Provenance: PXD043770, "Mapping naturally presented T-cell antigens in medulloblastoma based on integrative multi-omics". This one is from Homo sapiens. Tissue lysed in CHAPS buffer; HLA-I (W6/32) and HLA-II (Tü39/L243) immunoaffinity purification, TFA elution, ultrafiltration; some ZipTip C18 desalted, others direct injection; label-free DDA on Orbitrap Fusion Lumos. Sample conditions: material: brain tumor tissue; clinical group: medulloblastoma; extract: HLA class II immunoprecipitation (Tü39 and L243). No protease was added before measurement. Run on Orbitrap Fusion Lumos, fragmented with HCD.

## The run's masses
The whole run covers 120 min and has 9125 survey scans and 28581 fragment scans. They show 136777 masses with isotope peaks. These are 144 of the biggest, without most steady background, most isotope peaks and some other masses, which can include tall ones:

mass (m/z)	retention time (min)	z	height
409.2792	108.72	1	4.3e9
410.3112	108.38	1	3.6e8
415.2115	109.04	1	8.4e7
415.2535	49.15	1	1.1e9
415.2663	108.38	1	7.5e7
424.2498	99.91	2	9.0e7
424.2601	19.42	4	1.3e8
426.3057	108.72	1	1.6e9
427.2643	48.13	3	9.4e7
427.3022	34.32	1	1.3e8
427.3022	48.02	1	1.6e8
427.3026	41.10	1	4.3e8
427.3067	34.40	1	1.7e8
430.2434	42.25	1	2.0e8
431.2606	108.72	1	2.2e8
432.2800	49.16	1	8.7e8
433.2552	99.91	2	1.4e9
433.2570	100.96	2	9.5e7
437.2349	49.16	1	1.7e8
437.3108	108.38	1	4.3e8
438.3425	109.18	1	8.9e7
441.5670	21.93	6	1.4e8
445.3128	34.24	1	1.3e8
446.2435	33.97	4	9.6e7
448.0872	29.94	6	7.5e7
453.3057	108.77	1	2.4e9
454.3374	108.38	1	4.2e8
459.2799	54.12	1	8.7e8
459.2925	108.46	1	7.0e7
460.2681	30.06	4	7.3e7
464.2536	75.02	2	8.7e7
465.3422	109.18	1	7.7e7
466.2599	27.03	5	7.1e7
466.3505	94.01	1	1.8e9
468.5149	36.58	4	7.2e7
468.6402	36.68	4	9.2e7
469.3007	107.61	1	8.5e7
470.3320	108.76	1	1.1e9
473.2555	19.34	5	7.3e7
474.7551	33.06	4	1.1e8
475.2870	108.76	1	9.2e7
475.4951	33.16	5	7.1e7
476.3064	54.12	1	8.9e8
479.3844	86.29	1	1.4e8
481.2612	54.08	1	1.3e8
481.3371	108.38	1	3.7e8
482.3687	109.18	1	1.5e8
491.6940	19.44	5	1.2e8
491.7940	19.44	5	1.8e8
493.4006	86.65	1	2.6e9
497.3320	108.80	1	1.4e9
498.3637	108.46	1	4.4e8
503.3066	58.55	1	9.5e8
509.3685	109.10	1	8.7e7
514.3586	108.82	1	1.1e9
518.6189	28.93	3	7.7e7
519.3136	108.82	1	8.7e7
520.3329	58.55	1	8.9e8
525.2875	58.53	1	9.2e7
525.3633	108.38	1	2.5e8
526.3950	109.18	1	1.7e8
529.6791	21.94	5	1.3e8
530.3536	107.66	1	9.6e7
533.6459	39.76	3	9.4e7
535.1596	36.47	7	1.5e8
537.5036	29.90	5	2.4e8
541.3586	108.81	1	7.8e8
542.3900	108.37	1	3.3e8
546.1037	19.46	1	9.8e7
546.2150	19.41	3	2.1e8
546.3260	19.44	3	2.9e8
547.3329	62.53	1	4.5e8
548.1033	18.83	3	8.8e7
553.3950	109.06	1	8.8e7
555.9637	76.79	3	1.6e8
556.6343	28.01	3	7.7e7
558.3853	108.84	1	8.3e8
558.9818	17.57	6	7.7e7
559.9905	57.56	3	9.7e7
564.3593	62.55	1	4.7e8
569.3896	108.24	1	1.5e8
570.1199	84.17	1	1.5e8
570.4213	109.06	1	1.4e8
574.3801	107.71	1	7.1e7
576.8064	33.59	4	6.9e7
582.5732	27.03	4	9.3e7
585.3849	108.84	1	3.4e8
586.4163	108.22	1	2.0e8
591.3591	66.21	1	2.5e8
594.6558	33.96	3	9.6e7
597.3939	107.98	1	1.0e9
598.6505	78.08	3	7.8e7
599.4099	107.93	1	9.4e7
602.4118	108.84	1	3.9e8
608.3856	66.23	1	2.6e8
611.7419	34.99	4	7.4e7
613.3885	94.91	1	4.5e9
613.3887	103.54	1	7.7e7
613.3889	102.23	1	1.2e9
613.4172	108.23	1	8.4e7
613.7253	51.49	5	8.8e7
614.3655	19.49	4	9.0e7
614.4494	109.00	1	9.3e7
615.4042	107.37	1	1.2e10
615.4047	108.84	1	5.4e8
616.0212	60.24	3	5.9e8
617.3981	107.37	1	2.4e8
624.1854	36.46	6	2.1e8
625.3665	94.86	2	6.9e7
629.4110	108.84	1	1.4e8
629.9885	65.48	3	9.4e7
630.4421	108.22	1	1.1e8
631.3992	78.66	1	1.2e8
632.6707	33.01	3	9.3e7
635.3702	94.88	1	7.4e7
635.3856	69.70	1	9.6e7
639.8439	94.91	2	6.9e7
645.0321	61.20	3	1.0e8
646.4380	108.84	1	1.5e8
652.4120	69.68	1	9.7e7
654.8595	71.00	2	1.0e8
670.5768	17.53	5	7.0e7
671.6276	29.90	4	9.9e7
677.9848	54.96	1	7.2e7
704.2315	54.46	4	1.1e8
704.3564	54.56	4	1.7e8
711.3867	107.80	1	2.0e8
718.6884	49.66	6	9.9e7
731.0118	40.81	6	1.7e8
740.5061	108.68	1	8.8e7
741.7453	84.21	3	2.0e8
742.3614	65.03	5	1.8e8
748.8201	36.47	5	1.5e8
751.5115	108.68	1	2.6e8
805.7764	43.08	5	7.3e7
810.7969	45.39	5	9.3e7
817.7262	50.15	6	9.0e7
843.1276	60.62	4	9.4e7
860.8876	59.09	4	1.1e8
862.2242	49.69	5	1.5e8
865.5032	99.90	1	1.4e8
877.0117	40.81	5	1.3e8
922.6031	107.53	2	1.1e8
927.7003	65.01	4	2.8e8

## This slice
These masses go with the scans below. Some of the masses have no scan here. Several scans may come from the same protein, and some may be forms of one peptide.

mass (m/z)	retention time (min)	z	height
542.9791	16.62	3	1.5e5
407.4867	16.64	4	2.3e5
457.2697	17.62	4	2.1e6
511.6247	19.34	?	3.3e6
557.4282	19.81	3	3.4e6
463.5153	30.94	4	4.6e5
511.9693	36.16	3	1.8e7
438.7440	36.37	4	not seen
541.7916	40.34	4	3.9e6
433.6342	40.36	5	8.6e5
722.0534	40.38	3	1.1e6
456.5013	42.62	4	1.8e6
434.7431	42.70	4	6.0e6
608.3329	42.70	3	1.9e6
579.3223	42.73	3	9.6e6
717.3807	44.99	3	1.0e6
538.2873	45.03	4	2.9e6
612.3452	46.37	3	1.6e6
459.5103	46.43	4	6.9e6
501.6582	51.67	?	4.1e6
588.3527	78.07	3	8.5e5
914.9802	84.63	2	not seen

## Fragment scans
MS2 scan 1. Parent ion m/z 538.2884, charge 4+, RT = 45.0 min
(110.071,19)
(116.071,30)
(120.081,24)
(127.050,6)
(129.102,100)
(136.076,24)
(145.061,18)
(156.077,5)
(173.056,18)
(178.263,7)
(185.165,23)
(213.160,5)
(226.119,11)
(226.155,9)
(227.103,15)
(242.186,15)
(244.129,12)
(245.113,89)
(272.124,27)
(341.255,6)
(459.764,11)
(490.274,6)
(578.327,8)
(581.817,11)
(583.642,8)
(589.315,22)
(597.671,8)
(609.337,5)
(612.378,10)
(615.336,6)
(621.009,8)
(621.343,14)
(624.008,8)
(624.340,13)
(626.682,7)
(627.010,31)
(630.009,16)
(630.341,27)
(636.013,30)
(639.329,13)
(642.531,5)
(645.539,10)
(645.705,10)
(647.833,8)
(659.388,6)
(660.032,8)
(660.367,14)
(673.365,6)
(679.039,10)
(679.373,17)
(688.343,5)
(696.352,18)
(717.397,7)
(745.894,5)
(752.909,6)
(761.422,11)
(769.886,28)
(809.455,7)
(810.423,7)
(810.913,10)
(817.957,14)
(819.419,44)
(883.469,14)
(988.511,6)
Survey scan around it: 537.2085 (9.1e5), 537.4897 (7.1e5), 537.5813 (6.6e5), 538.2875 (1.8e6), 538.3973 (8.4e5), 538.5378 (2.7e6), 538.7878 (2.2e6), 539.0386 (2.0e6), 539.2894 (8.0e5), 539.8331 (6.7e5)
Fragment ions: 120.081 is F immonium; 145.061 is a2; 173.056 is b2; 185.165 is int(VI-28); 213.160 is int(VI); 227.103 is y2-18; 242.186 is int(IK); 244.129 is a3; 245.113 is y2; 272.124 is b3; 341.255 is int(VIK); 581.817 is y10(2+); 589.315 is y15(3+); 612.378 is b6; 627.010 is y16(3+); 636.013 is b17(3+); 639.329 is y11(2+); 660.032 is y17(3+); 660.367 is y17(3+) isotope; 679.039 is y18(3+); 679.373 is y18(3+) isotope; 696.352 is y12(2+); 769.886 is y13(2+); 810.913 is y14-17(2+); 819.419 is y14(2+); 883.469 is y15(2+); 988.511 is b9
Top hit: DGVIKVFNDMKVRKSSTPE [0.99]
Source protein: Cofilin-1 (CFL1, P23528)

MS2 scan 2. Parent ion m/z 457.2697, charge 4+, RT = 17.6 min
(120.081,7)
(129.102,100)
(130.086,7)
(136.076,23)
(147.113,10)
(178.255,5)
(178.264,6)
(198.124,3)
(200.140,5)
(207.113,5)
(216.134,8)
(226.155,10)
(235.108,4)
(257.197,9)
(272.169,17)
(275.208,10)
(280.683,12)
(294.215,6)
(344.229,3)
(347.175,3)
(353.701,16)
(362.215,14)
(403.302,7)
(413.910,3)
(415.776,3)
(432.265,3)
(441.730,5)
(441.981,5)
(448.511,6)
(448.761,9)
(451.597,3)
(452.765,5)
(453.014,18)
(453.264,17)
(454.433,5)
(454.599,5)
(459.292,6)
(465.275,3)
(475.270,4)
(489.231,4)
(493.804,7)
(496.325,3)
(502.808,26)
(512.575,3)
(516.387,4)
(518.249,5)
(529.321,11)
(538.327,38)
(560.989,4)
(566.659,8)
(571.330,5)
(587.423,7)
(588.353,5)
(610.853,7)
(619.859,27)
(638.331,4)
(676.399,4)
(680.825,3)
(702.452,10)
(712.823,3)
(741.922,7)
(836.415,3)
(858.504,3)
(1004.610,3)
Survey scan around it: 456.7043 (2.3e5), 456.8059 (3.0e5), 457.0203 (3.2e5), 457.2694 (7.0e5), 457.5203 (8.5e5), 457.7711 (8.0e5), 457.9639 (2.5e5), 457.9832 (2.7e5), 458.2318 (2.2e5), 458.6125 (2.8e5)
Fragment ions: 129.102 is y1-18; 130.086 is y1-17; 136.076 is Y immonium; 147.113 is y1; 198.124 is b2-18; 207.113 is int(YA-28); 216.134 is b2; 235.108 is int(YA); 257.197 is y2-18; 275.208 is y2; 294.215 is y5(2+); 344.229 is b3; 347.175 is int(SKM); 403.302 is y3; 415.776 is y7(2+); 452.765 is precursor-18(4+); 453.014 is precursor-17(4+); 453.264 is precursor-17(4+) isotope; 459.292 is y8(2+); 475.270 is b4; 493.804 is y9-18(2+); 502.808 is y9(2+); 516.387 is y4; 529.321 is y10-18(2+); 538.327 is y10(2+); 566.659 is y15(3+); 571.330 is b5-17; 587.423 is y5; 588.353 is b5; 610.853 is y11-18(2+); 619.859 is y11(2+); 676.399 is y12(2+); 702.452 is y6; 741.922 is y13(2+); 1004.610 is y9
Top hit: KSKMIYASSKDAIKKK [0.99]
Source protein: Cofilin-1 (CFL1, P23528) (or a close relative)

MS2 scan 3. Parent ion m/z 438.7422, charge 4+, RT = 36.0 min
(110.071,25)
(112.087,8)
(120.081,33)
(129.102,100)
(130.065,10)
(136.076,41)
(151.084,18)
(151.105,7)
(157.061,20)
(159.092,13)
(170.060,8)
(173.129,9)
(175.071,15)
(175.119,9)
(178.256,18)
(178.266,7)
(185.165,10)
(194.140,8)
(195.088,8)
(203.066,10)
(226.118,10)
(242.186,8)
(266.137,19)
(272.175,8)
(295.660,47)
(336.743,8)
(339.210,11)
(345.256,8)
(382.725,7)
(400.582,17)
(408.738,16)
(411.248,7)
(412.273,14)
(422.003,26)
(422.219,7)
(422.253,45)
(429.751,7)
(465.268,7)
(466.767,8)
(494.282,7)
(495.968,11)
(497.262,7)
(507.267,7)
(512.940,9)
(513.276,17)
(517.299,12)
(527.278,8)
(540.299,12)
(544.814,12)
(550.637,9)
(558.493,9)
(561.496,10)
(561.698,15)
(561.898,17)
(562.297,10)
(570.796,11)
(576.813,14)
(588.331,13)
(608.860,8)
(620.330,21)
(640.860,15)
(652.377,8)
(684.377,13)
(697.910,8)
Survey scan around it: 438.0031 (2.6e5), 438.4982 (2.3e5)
Fragment ions: 112.087 is R-17 immonium; 120.081 is F immonium; 129.102 is y1-18; 175.071 is a2; 203.066 is b2; 339.210 is y5(2+); 465.268 is y11(3+); 517.299 is y13(3+); 527.278 is y8(2+); 544.814 is y9-64(2+); 576.813 is y9(2+); 608.860 is y10-64(2+); 640.860 is y10(2+)
Top hit: SDGVIKVFNDM[Oxidation]KVRK [0.90]
Source protein: Cofilin-1 (CFL1, P23528)

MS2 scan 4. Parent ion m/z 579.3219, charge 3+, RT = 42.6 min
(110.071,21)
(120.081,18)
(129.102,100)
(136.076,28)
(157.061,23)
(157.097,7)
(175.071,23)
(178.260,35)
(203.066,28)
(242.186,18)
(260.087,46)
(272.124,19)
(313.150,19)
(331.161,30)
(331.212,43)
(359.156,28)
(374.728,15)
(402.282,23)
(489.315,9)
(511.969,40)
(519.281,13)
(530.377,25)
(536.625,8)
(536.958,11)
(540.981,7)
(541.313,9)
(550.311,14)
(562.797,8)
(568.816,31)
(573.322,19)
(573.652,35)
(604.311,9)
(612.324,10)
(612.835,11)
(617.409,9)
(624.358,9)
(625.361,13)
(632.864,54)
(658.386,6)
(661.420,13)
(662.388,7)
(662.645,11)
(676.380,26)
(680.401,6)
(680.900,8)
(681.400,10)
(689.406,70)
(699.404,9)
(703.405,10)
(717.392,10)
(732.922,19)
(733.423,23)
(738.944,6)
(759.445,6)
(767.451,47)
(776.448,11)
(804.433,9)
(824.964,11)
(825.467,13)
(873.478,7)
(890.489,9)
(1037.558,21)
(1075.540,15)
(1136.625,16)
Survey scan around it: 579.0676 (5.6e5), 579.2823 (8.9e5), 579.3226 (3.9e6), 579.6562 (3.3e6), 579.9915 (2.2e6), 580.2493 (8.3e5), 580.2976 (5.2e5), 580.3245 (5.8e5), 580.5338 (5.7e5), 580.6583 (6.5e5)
Compared with scan 3, this peptide measures about 16.00 Da lighter. Shared peaks include that scan's b2. Shifted by that mass, divided by the ion's charge: that scan's y5(2+) to 331.212, y8(2+) to 519.281, y9(2+) to 568.816, y10(2+) to 632.864, y13(3+) to 511.969.
Fragment ions: 120.081 is F immonium; 129.102 is y1-18; 157.097 is int(GV); 175.071 is a2; 203.066 is b2; 242.186 is int(IK); 260.087 is b3; 272.124 is int(DGV); 331.161 is a4; 331.212 is y5(2+); 359.156 is b4; 402.282 is y3; 511.969 is y13(3+); 519.281 is y8(2+); 530.377 is y4; 550.311 is y14(3+); 568.816 is y9(2+); 573.322 is precursor-18(3+); 573.652 is precursor-17(3+); 632.864 is y10(2+); 661.420 is y5; 680.401 is y11-18(2+); 680.900 is y11-18(2+) isotope; 681.400 is b7-18; 689.406 is y11(2+); 699.404 is b7; 738.944 is y12(2+); 767.451 is y13(2+); 776.448 is y6; 824.964 is y14(2+); 825.467 is y14(2+) isotope; 890.489 is y7; 1037.558 is y8; 1075.540 is b10; 1136.625 is y9
Top hit: SDGVIKVFNDMKVRK [0.99]
Source protein: Cofilin-1 (CFL1, P23528)

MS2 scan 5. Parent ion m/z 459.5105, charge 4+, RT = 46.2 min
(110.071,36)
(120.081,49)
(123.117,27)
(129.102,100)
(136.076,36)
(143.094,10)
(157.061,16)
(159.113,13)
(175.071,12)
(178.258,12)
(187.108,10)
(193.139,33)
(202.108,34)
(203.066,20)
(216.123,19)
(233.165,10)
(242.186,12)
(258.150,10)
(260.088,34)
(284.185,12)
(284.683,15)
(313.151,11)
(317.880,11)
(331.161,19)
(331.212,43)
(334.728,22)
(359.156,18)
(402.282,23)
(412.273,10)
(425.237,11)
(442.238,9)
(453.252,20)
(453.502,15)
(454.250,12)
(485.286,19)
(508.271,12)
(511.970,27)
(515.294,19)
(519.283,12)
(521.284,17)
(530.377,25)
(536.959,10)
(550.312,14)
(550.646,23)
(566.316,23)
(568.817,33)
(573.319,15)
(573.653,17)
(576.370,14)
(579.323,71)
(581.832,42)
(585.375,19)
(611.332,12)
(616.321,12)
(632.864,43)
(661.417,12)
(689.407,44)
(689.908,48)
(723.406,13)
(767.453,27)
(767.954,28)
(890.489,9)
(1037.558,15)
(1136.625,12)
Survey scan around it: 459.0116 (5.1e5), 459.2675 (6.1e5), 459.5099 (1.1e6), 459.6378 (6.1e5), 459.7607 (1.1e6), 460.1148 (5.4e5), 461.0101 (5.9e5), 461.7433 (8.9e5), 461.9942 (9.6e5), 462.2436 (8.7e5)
Relative to scan 4, this peptide measures about 99.07 Da heavier. Shared peaks include scan 4's y8(2+), y9, y9(2+), y10(2+), y11(2+), y13(2+), y13(3+) and y14(3+). Moved by the same mass: scan 4's b3 to 359.156 (b4 here).
Fragment ions: 120.081 is F immonium; 129.102 is y1-18; 159.113 is a2; 187.108 is b2; 260.088 is int(SDG); 331.161 is a4; 331.212 is y5(2+); 359.156 is b4; 402.282 is y3; 511.970 is y13(3+); 519.283 is y8(2+); 530.377 is y4; 550.312 is y14(3+); 550.646 is y14(3+) isotope; 568.817 is y9(2+); 579.323 is y15(3+); 632.864 is y10(2+); 661.417 is y5; 689.407 is y11(2+); 689.908 is y11(2+) isotope; 767.453 is y13(2+); 767.954 is y13(2+) isotope; 890.489 is y7; 1037.558 is y8; 1136.625 is y9
Top hit: VSDGVIKVFNDMKVRK [0.99]
Source protein: Cofilin-1 (CFL1, P23528)

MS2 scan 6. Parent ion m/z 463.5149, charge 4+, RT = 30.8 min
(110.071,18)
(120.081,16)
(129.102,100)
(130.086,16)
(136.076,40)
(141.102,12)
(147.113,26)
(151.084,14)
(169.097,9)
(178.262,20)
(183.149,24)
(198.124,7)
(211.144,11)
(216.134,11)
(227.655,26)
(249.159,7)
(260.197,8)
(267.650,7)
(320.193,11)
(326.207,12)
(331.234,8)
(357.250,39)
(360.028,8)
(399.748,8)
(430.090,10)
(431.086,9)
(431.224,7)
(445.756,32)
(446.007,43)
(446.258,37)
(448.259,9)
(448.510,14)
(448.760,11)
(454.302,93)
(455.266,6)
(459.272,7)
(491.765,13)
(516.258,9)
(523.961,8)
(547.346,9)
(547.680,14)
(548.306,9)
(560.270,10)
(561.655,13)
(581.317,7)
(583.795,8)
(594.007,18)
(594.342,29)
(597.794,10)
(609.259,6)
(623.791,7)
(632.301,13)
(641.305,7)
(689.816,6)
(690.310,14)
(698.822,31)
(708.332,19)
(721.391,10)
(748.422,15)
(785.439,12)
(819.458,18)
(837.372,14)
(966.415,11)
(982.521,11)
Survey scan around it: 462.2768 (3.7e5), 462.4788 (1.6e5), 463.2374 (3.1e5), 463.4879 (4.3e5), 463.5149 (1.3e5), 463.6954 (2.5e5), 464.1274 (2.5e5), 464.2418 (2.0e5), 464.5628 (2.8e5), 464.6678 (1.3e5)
Fragment ions: 129.102 is y1-18; 130.086 is y1-17; 136.076 is Y immonium; 141.102 is a2; 147.113 is y1; 151.084 is b2-18; 169.097 is b2; 249.159 is b5(2+); 260.197 is y2; 331.234 is y3; 445.756 is y16(4+); 446.007 is y16(4+) isotope; 446.258 is y4; 491.765 is y9(2+); 523.961 is y14(3+); 548.306 is y10(2+); 561.655 is y15(3+); 594.007 is y16(3+); 594.342 is y16(3+) isotope; 721.391 is y13(2+); 748.422 is y7; 785.439 is y14(2+); 819.458 is y8; 982.521 is y9
Top hit: APLKSKMIYASSKDAIK [0.99]
Source protein: Cofilin-1 (CFL1, P23528) (or a close relative)
Probably mixed in: KSSQEEVRSYSDPPLK/4 at m/z 463.24, with 216.134 is b2; 357.250 is y3; 431.224 is b4; 454.302 is y4; 560.270 is b5

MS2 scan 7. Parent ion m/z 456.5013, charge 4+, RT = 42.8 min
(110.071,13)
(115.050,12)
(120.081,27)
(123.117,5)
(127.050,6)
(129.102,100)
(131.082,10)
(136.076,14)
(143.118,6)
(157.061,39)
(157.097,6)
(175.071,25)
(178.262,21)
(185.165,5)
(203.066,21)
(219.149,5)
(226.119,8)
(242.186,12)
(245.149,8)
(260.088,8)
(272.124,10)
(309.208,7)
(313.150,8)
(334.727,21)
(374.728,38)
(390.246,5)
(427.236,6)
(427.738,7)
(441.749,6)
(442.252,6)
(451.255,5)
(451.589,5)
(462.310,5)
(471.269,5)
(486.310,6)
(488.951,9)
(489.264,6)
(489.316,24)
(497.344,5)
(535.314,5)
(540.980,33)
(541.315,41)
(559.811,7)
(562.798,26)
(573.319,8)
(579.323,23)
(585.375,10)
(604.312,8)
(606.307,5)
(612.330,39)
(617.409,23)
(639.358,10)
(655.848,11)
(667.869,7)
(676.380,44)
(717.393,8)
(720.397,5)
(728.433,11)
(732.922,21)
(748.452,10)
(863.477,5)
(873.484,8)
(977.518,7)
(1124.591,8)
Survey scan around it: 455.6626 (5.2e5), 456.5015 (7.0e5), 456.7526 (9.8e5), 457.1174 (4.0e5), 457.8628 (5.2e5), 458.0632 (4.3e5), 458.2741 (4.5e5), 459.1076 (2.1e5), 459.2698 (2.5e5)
Compared with scan 4, this peptide measures about 87.03 Da heavier. Recurring here: that scan's b2 and b3. Shifted by that mass, divided by the ion's charge: that scan's y3 to 489.316 (y4 here), y4 to 617.409 (y5 here), y5 to 748.452 (y6 here), y5(2+) to 374.728 (y6(2+) here), y6 to 863.477 (y7 here).
Fragment ions: 120.081 is F immonium; 129.102 is int(GV-28); 157.097 is int(GV); 175.071 is a2; 203.066 is b2; 242.186 is int(IK); 260.088 is b3; 272.124 is int(DGV); 309.208 is y5(2+); 374.728 is y6(2+); 390.246 is y3; 451.255 is y11(3+); 451.589 is y11(3+) isotope; 488.951 is y12(3+); 489.264 is y8(2+); 489.316 is y4; 540.980 is y14(3+); 541.315 is y14(3+) isotope; 562.798 is y9(2+); 573.319 is b15(3+); 579.323 is y15(3+); 612.330 is y10(2+); 617.409 is y5; 667.869 is y11-17(2+); 676.380 is y11(2+); 732.922 is y12(2+); 748.452 is y6; 863.477 is y7; 977.518 is y8; 1124.591 is y9
Top hit: SDGVIKVFNDMKVRKS [0.99]
Source protein: Cofilin-1 (CFL1, P23528)

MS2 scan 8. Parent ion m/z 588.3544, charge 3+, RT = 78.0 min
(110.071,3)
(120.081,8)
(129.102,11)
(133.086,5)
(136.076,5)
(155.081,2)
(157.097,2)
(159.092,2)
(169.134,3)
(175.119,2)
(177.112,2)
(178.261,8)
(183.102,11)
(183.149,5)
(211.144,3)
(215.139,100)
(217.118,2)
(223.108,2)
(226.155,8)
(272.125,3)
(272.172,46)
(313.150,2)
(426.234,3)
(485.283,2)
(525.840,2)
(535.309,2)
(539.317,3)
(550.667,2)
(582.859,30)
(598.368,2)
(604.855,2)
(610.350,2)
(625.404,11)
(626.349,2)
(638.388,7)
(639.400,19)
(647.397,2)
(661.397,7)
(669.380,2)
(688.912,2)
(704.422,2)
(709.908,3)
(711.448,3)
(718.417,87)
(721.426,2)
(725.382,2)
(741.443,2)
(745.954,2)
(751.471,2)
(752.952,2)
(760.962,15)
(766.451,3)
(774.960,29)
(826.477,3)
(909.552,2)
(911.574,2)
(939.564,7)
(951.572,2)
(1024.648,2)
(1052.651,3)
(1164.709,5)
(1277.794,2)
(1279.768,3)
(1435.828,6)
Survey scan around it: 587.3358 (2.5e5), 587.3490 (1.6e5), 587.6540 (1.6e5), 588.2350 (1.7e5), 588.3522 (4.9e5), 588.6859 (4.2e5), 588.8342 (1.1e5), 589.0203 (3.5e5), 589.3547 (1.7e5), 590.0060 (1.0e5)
Fragment ions: 129.102 is a2; 157.097 is b2; 183.149 is int(IP-28); 211.144 is int(IP); 215.139 is y2; 226.155 is int(PK); 272.125 is b3; 485.283 is int(RTLN); 604.855 is b11(2+); 638.388 is y6-18; 661.397 is b12(2+); 709.908 is b13-17(2+); 718.417 is b13(2+); 725.382 is b7; 766.451 is b14-17(2+); 774.960 is b14(2+); 1435.828 is b13
Top hit: VGDPKIDLIRTLNIPV [0.99]
Source protein: Lysosome membrane protein 2 (SCARB2, Q14108)

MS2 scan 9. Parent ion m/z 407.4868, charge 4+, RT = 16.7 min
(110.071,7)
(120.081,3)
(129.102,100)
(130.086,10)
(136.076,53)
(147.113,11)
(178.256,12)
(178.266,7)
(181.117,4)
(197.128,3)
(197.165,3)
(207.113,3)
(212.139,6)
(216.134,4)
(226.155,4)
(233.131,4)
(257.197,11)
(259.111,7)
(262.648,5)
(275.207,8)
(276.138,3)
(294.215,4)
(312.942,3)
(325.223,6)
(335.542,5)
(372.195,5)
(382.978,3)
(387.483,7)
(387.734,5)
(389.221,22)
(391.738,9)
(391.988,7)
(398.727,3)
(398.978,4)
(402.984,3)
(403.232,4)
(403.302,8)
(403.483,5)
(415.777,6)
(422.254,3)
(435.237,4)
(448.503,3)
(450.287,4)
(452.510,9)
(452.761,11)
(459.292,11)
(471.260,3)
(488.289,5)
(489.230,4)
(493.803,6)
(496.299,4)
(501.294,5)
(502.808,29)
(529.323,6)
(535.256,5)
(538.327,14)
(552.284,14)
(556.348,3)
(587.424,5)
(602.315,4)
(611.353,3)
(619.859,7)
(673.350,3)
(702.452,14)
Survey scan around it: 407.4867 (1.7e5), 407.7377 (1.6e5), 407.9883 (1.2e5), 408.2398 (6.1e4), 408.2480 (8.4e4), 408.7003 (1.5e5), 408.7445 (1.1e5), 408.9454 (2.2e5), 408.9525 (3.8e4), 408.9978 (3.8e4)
Relative to scan 2, this peptide measures about 199.13 Da lighter. Recurring here: that scan's y5, y5(2+), y6, y7(2+), y8(2+), y9(2+), y10(2+) and y11(2+). Shifted by that mass: scan 2's b4 to 276.138 (b2 here), b5 to 389.221 (b3 here).
Fragment ions: 129.102 is y1-18; 130.086 is y1-17; 136.076 is Y immonium; 147.113 is y1; 212.139 is b2-64; 216.134 is int(SK); 257.197 is y2-18; 259.111 is b2-17; 275.207 is y2; 276.138 is b2; 294.215 is y5(2+); 325.223 is b3-64; 335.542 is y9(3+); 372.195 is b3-17; 389.221 is b3; 402.984 is precursor-18(4+); 403.232 is precursor-17(4+); 403.302 is y3; 403.483 is precursor-17(4+) isotope; 415.777 is y7(2+); 450.287 is y8-18(2+); 459.292 is y8(2+); 488.289 is b4-64; 493.803 is y9-18(2+); 502.808 is y9(2+); 529.323 is y10-18(2+); 535.256 is b4-17; 538.327 is y10(2+); 552.284 is b4; 587.424 is y5; 619.859 is y11(2+); 702.452 is y6
Top hit: KM[Oxidation]IYASSKDAIKKK [0.99]
Source protein: Cofilin-1 (CFL1, P23528) (or a close relative)

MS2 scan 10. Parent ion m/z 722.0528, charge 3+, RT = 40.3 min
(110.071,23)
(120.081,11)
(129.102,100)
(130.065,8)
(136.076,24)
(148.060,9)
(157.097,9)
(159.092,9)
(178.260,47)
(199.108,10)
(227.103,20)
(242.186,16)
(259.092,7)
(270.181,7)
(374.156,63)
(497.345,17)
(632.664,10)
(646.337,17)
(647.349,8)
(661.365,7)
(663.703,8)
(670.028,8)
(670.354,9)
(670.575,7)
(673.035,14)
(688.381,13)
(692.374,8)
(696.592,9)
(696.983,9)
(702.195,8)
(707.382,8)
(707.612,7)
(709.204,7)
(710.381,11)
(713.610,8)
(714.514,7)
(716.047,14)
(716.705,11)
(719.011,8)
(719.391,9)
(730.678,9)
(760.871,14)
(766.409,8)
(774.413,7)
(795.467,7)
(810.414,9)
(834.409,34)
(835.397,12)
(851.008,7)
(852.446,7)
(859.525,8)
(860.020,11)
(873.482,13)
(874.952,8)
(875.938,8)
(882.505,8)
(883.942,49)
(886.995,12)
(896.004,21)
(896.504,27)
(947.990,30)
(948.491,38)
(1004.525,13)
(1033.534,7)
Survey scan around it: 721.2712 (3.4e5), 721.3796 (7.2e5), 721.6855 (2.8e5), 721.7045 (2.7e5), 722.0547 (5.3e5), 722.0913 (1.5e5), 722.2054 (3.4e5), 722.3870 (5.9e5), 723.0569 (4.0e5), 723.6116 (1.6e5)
Fragment ions: 120.081 is F immonium; 129.102 is a2; 148.060 is y1; 157.097 is b2; 199.108 is int(TP); 227.103 is int(PE); 242.186 is a3; 259.092 is y2-18; 270.181 is b3; 374.156 is y3; 497.345 is b5; 646.337 is y11(2+); 670.028 is y17(3+); 716.047 is precursor-18(3+); 760.871 is y13(2+); 834.409 is y14(2+); 873.482 is b8; 883.942 is y15(2+); 886.995 is b16-18(2+); 896.004 is b16(2+); 896.504 is b16(2+) isotope; 947.990 is y16(2+); 948.491 is y16(2+) isotope; 1004.525 is b9
Top hit: GVIKVFNDMKVRKSSTPEE [0.99]
Source protein: Cofilin-1 (CFL1, P23528)

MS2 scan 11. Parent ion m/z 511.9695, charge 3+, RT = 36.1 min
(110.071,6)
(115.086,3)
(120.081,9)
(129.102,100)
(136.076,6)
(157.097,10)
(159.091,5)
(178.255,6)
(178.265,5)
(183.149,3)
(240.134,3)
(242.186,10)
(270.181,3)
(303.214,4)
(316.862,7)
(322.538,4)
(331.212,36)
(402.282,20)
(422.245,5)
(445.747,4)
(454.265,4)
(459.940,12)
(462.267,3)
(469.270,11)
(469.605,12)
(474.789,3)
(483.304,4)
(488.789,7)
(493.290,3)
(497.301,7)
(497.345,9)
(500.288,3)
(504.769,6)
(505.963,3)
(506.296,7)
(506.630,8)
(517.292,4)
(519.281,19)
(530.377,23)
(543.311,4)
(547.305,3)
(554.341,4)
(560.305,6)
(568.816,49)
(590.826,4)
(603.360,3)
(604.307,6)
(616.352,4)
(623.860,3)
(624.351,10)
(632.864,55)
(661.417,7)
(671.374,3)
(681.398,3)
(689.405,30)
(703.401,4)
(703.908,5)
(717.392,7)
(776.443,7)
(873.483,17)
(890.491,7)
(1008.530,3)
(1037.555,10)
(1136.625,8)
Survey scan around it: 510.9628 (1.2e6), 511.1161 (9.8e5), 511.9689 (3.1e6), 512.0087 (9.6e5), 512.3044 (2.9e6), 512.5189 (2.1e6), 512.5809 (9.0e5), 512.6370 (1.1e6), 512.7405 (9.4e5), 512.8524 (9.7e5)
Relative to scan 4, the neutral mass is about 202.06 Da lighter. The peaks in common include scan 4's y6, y7, y8, y8(2+), y9, y9(2+), y10(2+) and y11(2+). Moved by the same mass: scan 4's b4 to 157.097 (b2 here), b7 to 497.345 (b5 here), b10 to 873.483 (b8 here).
Fragment ions: 120.081 is F immonium; 129.102 is a2; 157.097 is b2; 242.186 is a3; 270.181 is b3; 303.214 is y2; 331.212 is y5(2+); 402.282 is y3; 422.245 is y10(3+); 445.747 is y7(2+); 459.940 is y11(3+); 497.345 is b5; 505.963 is precursor-18(3+); 506.296 is precursor-17(3+); 506.630 is precursor-17(3+) isotope; 519.281 is y8(2+); 530.377 is y4; 560.305 is y9-17(2+); 568.816 is y9(2+); 616.352 is b11(2+); 623.860 is y10-18(2+); 624.351 is y10-17(2+); 632.864 is y10(2+); 661.417 is y5; 689.405 is y11(2+); 776.443 is y6; 873.483 is b8; 890.491 is y7; 1037.555 is y8; 1136.625 is y9
Top hit: GVIKVFNDMKVRK [0.99]
Source protein: Cofilin-1 (CFL1, P23528)

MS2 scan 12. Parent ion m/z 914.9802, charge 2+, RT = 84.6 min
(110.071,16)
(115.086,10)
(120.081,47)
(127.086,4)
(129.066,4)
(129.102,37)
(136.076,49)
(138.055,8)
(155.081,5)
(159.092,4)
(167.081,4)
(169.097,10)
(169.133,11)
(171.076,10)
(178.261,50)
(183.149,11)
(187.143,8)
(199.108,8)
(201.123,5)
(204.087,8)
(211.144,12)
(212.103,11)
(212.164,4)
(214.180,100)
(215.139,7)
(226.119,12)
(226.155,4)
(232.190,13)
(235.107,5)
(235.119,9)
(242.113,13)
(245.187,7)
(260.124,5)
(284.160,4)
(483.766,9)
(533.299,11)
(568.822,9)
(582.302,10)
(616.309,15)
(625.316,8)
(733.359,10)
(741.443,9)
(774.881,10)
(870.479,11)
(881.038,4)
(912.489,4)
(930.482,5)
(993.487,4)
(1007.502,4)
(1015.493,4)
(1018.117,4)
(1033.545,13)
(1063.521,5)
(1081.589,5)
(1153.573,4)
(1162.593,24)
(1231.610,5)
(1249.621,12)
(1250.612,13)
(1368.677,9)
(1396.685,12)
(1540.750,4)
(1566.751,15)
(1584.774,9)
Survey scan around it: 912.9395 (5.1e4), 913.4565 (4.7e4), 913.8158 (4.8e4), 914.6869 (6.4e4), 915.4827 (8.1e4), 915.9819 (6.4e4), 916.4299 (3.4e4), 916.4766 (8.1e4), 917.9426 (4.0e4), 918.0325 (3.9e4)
Fragment ions: 120.081 is F immonium; 136.076 is Y immonium; 169.133 is a2; 245.187 is y2; 616.309 is b10-18(2+); 625.316 is b10(2+); 733.359 is b12-18(2+); 741.443 is b6; 870.479 is b7; 1033.545 is b8; 1162.593 is b9; 1231.610 is b10-18; 1249.621 is b10; 1396.685 is b11; 1566.751 is b13-18; 1584.774 is b13
Top hit: VPFRLQEYESFSTIL [0.99]
Source protein: Protocadherin-19 (PCDH19, Q8TAB3)

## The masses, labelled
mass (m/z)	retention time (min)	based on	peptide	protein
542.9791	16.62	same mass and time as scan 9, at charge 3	KM[Oxidation]IYASSKDAIKKK	CFL1 (or a close relative)
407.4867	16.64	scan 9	KM[Oxidation]IYASSKDAIKKK	CFL1 (or a close relative)
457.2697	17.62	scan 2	KSKMIYASSKDAIKKK	CFL1 (or a close relative)
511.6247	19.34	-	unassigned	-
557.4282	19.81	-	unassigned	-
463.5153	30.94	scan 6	APLKSKMIYASSKDAIK	CFL1 (or a close relative)
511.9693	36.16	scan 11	GVIKVFNDMKVRK	CFL1
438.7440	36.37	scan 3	SDGVIKVFNDM[Oxidation]KVRK	CFL1
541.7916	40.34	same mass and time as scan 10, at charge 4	GVIKVFNDMKVRKSSTPEE	CFL1
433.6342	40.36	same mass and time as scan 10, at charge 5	GVIKVFNDMKVRKSSTPEE	CFL1
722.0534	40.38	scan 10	GVIKVFNDMKVRKSSTPEE	CFL1
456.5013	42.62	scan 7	SDGVIKVFNDMKVRKS	CFL1
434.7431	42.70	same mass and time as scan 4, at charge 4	SDGVIKVFNDMKVRK	CFL1
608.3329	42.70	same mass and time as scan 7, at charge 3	SDGVIKVFNDMKVRKS	CFL1
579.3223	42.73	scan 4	SDGVIKVFNDMKVRK	CFL1
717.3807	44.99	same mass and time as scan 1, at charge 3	DGVIKVFNDMKVRKSSTPE	CFL1
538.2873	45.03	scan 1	DGVIKVFNDMKVRKSSTPE	CFL1
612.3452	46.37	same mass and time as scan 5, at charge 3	VSDGVIKVFNDMKVRK	CFL1
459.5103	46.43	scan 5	VSDGVIKVFNDMKVRK	CFL1
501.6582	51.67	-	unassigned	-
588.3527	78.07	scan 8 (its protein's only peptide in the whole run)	VGDPKIDLIRTLNIPV	SCARB2 (rests on one peptide)
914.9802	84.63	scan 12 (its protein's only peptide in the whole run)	VPFRLQEYESFSTIL	PCDH19 (rests on one peptide)

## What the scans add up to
- Scans 1, 2, 3, 4, 5, 6, 7, 9, 10 and 11: 9 peptides of Cofilin-1 (CFL1, P23528). These scans cover residues 7-28 and 109-127 of its 166 residues. 3 of the peptides could also come from a close relative.